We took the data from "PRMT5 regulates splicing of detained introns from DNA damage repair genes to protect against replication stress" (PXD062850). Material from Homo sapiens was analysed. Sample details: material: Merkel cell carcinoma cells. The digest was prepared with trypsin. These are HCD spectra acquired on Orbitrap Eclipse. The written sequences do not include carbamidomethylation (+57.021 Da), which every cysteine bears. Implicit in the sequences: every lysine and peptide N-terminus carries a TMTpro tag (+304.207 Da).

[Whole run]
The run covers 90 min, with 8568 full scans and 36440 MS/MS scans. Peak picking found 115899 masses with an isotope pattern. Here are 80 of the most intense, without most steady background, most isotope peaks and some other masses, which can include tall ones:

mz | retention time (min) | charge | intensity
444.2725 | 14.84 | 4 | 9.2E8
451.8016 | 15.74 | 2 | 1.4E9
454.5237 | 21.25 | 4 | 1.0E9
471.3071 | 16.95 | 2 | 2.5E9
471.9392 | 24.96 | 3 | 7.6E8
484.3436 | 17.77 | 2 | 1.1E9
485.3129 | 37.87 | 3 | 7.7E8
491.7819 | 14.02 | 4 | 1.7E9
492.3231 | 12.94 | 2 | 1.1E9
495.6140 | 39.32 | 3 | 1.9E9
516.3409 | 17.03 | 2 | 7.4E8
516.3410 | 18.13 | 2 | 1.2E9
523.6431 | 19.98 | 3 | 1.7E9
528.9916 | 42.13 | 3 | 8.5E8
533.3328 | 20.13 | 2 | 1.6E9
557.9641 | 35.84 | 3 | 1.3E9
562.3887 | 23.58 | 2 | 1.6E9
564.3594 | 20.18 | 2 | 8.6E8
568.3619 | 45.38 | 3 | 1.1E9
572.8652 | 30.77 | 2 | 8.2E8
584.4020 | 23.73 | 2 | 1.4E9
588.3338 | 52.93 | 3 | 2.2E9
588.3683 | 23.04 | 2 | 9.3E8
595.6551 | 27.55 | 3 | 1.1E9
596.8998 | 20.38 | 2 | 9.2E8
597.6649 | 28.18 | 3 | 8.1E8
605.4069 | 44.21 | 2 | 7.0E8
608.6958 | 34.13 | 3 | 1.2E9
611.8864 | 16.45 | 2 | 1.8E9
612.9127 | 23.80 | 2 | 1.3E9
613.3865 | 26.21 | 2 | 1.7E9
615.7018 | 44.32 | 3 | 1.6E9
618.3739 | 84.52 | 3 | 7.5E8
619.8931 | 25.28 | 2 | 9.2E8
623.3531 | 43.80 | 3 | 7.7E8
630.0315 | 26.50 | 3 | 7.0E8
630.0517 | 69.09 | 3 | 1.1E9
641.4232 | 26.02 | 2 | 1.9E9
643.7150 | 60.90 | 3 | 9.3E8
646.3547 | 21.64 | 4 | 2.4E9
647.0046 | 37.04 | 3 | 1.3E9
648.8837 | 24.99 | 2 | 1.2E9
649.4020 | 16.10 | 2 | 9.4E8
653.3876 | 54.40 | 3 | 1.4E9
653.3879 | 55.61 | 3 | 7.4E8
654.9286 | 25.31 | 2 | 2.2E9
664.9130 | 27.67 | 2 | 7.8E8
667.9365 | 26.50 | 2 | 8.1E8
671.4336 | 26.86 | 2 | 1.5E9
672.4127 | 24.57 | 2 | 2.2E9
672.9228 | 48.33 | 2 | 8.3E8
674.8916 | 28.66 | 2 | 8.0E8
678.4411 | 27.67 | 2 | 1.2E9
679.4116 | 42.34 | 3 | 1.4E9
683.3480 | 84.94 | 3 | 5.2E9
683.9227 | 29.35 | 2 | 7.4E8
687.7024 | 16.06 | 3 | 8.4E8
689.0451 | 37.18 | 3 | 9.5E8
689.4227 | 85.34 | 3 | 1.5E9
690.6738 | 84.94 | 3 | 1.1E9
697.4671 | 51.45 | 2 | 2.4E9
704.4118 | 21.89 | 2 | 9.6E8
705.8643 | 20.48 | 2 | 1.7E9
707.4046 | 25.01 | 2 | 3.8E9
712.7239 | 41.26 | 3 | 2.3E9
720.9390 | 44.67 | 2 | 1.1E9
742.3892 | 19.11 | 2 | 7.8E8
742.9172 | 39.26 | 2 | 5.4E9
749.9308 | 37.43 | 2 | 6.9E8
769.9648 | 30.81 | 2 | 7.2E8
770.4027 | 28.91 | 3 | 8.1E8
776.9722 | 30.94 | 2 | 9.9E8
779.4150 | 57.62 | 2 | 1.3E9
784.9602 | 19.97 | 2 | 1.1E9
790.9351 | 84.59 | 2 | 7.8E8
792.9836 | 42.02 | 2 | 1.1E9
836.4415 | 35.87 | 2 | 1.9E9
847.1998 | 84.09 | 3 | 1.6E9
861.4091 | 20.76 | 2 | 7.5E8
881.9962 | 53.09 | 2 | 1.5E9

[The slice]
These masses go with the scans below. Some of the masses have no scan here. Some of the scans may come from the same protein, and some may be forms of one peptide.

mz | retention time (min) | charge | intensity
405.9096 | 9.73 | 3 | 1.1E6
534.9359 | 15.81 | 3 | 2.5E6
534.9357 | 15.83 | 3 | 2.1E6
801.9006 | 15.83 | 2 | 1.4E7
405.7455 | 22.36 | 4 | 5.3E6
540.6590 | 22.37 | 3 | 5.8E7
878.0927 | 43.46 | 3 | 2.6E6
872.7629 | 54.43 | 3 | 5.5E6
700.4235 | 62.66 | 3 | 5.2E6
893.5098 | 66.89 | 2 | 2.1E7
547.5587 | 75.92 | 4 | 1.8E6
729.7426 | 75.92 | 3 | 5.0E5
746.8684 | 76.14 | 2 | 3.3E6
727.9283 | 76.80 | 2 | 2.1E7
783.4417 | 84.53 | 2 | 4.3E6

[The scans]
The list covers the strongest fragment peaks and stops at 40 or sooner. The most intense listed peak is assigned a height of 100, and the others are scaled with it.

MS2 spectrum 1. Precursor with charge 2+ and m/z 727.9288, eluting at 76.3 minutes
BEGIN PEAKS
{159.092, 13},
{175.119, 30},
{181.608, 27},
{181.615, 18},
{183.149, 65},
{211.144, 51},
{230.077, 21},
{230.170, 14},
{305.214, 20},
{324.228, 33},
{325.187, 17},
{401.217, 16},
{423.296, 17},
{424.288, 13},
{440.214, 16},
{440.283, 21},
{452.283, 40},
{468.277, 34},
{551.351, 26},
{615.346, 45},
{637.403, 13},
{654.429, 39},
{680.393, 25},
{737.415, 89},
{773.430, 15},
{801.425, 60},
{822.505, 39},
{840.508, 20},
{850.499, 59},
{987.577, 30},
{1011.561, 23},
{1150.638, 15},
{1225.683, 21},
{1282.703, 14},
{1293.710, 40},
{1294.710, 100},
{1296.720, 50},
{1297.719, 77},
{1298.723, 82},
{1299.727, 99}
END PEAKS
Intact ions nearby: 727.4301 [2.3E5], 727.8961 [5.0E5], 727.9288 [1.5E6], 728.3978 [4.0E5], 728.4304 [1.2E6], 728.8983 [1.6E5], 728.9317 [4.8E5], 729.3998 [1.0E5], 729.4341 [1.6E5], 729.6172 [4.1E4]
Assigned peaks: 175.12 = y1; 654.43 = y6; 840.51 = y7; 987.58 = y8; 468.28 = b1; 615.35 = b2; 801.43 = b3; 1011.56 = b5; 637.40 = y6-17; 440.28 = a1; 773.43 = a3; 324.23 = PLL internal; 423.30 = PLLV internal; 159.09 = imm(W); 305.21 = intact tag
Peptide call: YFWPLLVGR, probability 0.99
Source protein: Leucine-rich PPR motif-containing protein, mitochondrial (LRPPRC, P42704)

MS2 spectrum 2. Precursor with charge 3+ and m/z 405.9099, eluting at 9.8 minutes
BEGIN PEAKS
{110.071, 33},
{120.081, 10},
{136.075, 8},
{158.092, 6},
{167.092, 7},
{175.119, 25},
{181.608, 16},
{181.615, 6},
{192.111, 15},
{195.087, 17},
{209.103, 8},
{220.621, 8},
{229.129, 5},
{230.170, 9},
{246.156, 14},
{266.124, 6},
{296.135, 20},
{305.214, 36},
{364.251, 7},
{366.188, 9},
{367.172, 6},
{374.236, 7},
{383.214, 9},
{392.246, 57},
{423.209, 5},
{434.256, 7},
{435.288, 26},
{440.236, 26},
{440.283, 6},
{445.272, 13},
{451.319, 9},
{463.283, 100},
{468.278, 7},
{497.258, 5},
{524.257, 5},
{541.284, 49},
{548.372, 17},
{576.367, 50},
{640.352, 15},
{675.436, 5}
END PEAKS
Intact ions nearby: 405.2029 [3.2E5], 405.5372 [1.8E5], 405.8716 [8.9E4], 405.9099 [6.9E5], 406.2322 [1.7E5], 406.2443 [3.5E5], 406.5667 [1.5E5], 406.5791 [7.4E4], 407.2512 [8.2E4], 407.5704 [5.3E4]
Assigned peaks: 175.12 = y1; 246.16 = y2; 383.21 = y3; 192.11 = y3^2+; 440.24 = y4; 220.62 = y4^2+; 541.28 = y5; 640.35 = y6; 392.25 = b1; 463.28 = b2; 576.37 = b3; 675.44 = b4; 158.09 = y1-17; 229.13 = y2-17; 366.19 = y3-17; 423.21 = y4-17; 524.26 = y5-17; 445.27 = b2-18; 364.25 = a1; 435.29 = a2; 548.37 = a3; 167.09 = GH-28 internal; 195.09 = GH internal; 209.10 = HA internal; 266.12 = GHA internal; 296.14 = TGH internal; 367.17 = TGHA internal; 110.07 = imm(H); 305.21 = intact tag
Peptide call: SALVTGHAR, probability 0.99
Source protein: Leucine-rich PPR motif-containing protein, mitochondrial (LRPPRC, P42704)

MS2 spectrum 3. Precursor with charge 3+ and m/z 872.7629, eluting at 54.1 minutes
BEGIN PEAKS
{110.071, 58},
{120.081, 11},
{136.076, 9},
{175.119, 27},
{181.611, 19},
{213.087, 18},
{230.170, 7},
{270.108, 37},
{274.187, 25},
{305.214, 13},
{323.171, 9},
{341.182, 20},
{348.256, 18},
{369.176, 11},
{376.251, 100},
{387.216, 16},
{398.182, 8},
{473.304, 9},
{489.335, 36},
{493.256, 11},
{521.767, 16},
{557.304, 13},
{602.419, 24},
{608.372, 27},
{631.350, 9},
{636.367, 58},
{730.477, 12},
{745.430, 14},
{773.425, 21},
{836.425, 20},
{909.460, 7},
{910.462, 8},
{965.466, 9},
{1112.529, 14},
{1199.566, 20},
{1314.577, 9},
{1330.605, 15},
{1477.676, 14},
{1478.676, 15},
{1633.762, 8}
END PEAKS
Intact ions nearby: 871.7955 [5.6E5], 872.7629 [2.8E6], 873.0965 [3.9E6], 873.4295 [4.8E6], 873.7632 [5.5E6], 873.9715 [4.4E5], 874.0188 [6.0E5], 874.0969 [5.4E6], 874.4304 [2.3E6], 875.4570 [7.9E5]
Assigned peaks: 175.12 = y1; 631.35 = y6; 909.46 = y8; 376.25 = b1; 489.34 = b2; 602.42 = b3; 730.48 = b4; 348.26 = a1; 120.08 = imm(F); 305.21 = intact tag; 910.46 = y8 M+1
Peptide call: AILQENGCLSDSDMFSQAGLR, probability 0.90
Source protein: Leucine-rich PPR motif-containing protein, mitochondrial (LRPPRC, P42704)
Looks chimeric with: APYHPDGVFMSFEGYNVEVR/3 at m/z 873.43, with 274.19 = y2; 473.30 = b2; 636.37 = b3; 773.43 = b4; 836.43 = y7; 965.47 = y8; 1112.53 = y9; 1199.57 = y10; 1330.61 = y11; 1477.68 = y12; 1633.76 = y14

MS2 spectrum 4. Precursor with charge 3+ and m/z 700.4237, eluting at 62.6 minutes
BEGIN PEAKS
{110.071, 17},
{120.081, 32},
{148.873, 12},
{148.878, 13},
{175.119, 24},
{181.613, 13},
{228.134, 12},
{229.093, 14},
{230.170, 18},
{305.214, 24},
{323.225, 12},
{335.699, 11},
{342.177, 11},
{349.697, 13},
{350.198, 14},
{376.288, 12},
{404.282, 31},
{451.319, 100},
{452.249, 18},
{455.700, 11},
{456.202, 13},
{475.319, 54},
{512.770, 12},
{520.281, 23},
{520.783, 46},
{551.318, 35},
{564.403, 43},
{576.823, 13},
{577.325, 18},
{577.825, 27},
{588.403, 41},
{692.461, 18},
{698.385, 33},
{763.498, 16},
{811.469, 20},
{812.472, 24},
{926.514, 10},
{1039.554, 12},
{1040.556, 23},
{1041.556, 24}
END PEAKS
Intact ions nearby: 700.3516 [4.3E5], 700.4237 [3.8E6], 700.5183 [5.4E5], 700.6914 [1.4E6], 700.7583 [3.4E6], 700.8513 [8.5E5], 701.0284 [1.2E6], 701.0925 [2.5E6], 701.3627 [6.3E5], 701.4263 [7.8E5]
Assigned peaks: 451.32 = y1; 564.40 = y2; 692.46 = y3; 763.50 = y4; 452.25 = b1; 551.32 = b2; 698.39 = b3; 811.47 = b4; 1039.55 = b6; 342.18 = INN internal; 120.08 = imm(F); 305.21 = intact tag
Peptide call: M[+15.9949]VFINNIALAQIK, probability 0.99
Source protein: Leucine-rich PPR motif-containing protein, mitochondrial (LRPPRC, P42704)

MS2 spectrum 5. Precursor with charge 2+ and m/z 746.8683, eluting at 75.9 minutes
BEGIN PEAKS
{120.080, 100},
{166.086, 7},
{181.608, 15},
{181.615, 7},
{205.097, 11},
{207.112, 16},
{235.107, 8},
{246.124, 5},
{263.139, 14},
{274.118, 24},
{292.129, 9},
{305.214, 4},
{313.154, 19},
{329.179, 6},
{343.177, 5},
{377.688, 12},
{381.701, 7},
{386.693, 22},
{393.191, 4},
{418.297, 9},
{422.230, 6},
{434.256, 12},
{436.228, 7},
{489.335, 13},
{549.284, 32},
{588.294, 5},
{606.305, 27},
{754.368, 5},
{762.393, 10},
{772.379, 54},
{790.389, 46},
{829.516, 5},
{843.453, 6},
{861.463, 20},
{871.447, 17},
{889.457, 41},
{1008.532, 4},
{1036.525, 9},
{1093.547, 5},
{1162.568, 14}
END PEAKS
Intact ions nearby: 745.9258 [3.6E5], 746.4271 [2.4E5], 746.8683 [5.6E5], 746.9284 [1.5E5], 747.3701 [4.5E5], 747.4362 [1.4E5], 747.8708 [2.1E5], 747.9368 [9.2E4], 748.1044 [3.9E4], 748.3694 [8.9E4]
Assigned peaks: 166.09 = y1; 313.15 = y2; 434.26 = b1; 549.28 = b2; 606.31 = b3; 790.39 = b5; 889.46 = b6; 1036.53 = b7; 1093.55 = b8; 588.29 = b3-18; 772.38 = b5-18; 871.45 = b6-18; 1162.57 = b9-18; 762.39 = a5; 861.46 = a6; 1008.53 = a7; 205.10 = FG internal; 207.11 = SF-28 internal; 235.11 = SF internal; 274.12 = FGS-18 internal; 292.13 = FGS internal; 120.08 = imm(F); 305.21 = intact tag
Peptide call: EDGPSVFGSFF, probability 0.99
Source protein: Leucine-rich PPR motif-containing protein, mitochondrial (LRPPRC, P42704)

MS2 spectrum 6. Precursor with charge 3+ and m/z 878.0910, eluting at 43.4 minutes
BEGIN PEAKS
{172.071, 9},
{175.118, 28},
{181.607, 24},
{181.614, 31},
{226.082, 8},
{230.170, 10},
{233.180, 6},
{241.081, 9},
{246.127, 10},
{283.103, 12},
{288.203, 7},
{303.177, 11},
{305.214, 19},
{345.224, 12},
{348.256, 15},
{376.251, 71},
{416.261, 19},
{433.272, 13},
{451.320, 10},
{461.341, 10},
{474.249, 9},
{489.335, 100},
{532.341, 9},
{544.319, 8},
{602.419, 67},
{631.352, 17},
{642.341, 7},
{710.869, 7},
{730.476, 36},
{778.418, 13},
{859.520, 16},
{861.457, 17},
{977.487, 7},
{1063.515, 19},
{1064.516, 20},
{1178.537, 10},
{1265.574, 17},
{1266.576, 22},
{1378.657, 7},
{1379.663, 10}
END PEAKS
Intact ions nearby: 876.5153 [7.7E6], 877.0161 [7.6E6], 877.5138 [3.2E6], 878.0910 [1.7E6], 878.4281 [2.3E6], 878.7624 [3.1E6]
Against scan 3, this peptide measures about 15.98 Da heavier. The peaks in common include that scan's b1, b2, b3, b4, y1 and y6.
Assigned peaks: 175.12 = y1; 288.20 = y2; 345.22 = y3; 416.26 = y4; 544.32 = y5; 631.35 = y6; 778.42 = y7; 376.25 = b1; 489.34 = b2; 602.42 = b3; 730.48 = b4; 859.52 = b5; 861.46 = y8-64; 1063.52 = y10-64; 1178.54 = y11-64; 1265.57 = y12-64; 1378.66 = y13-64; 348.26 = a1; 461.34 = a2; 172.07 = NG internal; 305.21 = intact tag; 1064.52 = y10-64 M+1; 1266.58 = y12-64 M+1; 1379.66 = y13-64 M+1
Peptide call: AILQENGCLSDSDM[+15.9949]FSQAGLR, probability 0.99
Source protein: Leucine-rich PPR motif-containing protein, mitochondrial (LRPPRC, P42704)

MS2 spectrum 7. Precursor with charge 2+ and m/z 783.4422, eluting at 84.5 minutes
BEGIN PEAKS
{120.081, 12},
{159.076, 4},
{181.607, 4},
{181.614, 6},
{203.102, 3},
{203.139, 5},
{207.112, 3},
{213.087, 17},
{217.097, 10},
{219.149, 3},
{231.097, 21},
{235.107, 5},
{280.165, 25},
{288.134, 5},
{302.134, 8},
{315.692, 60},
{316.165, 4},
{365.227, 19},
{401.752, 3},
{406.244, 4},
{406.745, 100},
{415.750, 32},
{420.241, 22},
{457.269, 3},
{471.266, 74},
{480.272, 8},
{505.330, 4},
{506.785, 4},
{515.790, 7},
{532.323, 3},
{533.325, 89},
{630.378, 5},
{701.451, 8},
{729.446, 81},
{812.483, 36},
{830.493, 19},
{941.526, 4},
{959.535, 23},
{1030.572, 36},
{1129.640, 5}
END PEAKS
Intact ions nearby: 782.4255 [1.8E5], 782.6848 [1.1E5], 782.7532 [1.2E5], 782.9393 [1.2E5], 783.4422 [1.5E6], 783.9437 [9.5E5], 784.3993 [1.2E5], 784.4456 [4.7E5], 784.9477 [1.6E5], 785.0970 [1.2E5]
Assigned peaks: 203.14 = y2; 420.24 = b1; 533.33 = b2; 630.38 = b3; 729.45 = b4; 830.49 = b5; 959.54 = b6; 1030.57 = b7; 1129.64 = b8; 812.48 = b5-18; 941.53 = b6-18; 505.33 = a2; 701.45 = a4; 159.08 = SA internal; 203.10 = TE-28 internal; 207.11 = FS-28 internal; 213.09 = TE-18 internal; 217.10 = FS-18 internal; 231.10 = TE internal; 235.11 = FS internal; 302.13 = TEA internal; 120.08 = imm(F)
Peptide call: DLPVTEAVFSAL, probability 0.99
Source protein: Leucine-rich PPR motif-containing protein, mitochondrial (LRPPRC, P42704)

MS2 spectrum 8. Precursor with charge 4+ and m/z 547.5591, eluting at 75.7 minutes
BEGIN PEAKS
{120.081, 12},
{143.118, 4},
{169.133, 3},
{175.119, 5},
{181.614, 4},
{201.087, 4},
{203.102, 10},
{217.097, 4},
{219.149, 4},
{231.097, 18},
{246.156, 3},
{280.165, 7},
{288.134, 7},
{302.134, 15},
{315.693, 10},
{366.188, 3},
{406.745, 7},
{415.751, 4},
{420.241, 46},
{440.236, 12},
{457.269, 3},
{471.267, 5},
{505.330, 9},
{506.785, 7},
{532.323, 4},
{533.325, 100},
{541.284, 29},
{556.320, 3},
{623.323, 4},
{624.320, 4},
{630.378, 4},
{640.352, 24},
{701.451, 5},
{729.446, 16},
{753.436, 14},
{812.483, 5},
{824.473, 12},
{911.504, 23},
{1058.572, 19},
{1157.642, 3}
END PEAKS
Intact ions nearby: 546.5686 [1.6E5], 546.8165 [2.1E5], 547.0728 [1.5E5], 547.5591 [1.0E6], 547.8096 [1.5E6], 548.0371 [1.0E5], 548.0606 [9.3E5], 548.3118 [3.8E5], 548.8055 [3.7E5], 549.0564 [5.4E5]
Relative to scan 7, this peptide measures about 621.34 Da heavier. The peaks in common include that scan's b1, b2, b3 and b4. Moved by the same mass: scan 7's y2 to 824.47 (y8 here).
Assigned peaks: 175.12 = y1; 246.16 = y2; 440.24 = y4; 541.28 = y5; 640.35 = y6; 753.44 = y7; 824.47 = y8; 911.50 = y9; 1058.57 = y10; 1157.64 = y11; 420.24 = b1; 533.33 = b2; 630.38 = b3; 729.45 = b4; 366.19 = y3-17; 623.32 = y6-17; 812.48 = b5-18; 505.33 = a2; 701.45 = a4; 201.09 = EA internal; 203.10 = TE-28 internal; 231.10 = TE internal; 302.13 = TEA internal; 120.08 = imm(F)
Peptide call: DLPVTEAVFSALVTGHAR, probability 0.99
Source protein: Leucine-rich PPR motif-containing protein, mitochondrial (LRPPRC, P42704)

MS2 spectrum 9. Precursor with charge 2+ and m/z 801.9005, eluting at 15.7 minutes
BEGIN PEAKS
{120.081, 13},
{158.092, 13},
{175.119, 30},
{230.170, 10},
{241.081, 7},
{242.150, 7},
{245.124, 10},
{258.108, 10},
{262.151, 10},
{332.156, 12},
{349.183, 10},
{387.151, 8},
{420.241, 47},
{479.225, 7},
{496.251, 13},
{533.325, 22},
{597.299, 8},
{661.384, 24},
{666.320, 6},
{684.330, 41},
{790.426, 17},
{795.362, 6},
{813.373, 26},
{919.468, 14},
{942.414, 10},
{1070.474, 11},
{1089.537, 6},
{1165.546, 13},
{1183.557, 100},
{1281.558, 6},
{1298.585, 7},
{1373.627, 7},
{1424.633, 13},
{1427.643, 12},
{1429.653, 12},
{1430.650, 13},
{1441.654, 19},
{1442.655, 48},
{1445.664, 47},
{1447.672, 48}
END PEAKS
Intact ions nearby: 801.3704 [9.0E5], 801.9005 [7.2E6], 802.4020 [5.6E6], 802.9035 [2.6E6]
Assigned peaks: 175.12 = y1; 262.15 = y2; 349.18 = y3; 496.25 = y4; 597.30 = y5; 684.33 = y6; 813.37 = y7; 942.41 = y8; 1070.47 = y9; 1183.56 = y10; 420.24 = b1; 533.33 = b2; 661.38 = b3; 790.43 = b4; 919.47 = b5; 158.09 = y1-17; 245.12 = y2-17; 332.16 = y3-17; 479.23 = y4-17; 666.32 = y6-18; 795.36 = y7-18; 1165.55 = y10-18; 1089.54 = b7-18; 242.15 = IQ internal; 258.11 = QE internal; 387.15 = QEE internal; 120.08 = imm(F)
Peptide call: DIQEESTFSSR, probability 0.99
Source protein: Leucine-rich PPR motif-containing protein, mitochondrial (LRPPRC, P42704)

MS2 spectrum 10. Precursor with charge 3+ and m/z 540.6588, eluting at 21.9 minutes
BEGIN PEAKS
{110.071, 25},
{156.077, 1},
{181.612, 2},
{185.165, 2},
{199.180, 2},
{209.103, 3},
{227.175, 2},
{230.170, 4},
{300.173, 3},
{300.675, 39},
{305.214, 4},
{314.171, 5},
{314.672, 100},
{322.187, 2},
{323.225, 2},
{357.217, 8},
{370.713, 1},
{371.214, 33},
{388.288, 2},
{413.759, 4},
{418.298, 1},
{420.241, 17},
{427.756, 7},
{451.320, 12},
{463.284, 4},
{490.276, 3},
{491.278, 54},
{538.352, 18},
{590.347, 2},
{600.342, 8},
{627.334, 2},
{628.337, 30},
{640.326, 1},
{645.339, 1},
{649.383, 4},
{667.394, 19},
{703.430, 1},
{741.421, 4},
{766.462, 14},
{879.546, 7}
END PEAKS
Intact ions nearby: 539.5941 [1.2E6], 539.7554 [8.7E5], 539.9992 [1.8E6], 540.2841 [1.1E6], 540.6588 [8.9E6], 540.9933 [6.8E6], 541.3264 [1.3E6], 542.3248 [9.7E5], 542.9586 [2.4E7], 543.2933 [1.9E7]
Assigned peaks: 451.32 = y1; 538.35 = y2; 667.39 = y3; 766.46 = y4; 879.55 = y5; 420.24 = b1; 491.28 = b2; 628.34 = b3; 314.67 = b3^2+; 741.42 = b4; 371.21 = b4^2+; 427.76 = b5^2+; 649.38 = y3-18; 463.28 = a2; 600.34 = a3; 199.18 = LL-28 internal; 209.10 = AH internal; 227.18 = LL internal; 322.19 = AHL internal; 110.07 = imm(H); 305.21 = intact tag
Peptide call: DAHLLVESK, probability 0.99
Source protein: Leucine-rich PPR motif-containing protein, mitochondrial (LRPPRC, P42704)

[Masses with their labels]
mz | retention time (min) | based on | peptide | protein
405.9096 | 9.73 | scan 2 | SALVTGHAR | LRPPRC
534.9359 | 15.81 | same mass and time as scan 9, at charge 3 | DIQEESTFSSR | LRPPRC
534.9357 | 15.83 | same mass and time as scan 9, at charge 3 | DIQEESTFSSR | LRPPRC
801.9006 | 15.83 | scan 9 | DIQEESTFSSR | LRPPRC
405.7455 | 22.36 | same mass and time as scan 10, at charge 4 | DAHLLVESK | LRPPRC
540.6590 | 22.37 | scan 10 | DAHLLVESK | LRPPRC
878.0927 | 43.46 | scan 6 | AILQENGCLSDSDM[+15.9949]FSQAGLR | LRPPRC
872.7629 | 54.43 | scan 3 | AILQENGCLSDSDMFSQAGLR | LRPPRC
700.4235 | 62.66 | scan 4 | M[+15.9949]VFINNIALAQIK | LRPPRC
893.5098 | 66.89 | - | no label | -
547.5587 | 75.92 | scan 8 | DLPVTEAVFSALVTGHAR | LRPPRC
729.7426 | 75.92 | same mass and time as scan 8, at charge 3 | DLPVTEAVFSALVTGHAR | LRPPRC
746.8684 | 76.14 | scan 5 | EDGPSVFGSFF | LRPPRC
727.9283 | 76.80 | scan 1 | YFWPLLVGR | LRPPRC
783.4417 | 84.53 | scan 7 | DLPVTEAVFSAL | LRPPRC

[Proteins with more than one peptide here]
- Scans 1, 2, 3, 4, 5, 6, 7, 8, 9 and 10: 9 peptides of Leucine-rich PPR motif-containing protein, mitochondrial (LRPPRC, P42704). These scans cover residues 67-77, 227-244, 366-376, 441-449, 493-513, 641-649 and 1177-1189 of its 1394 residues.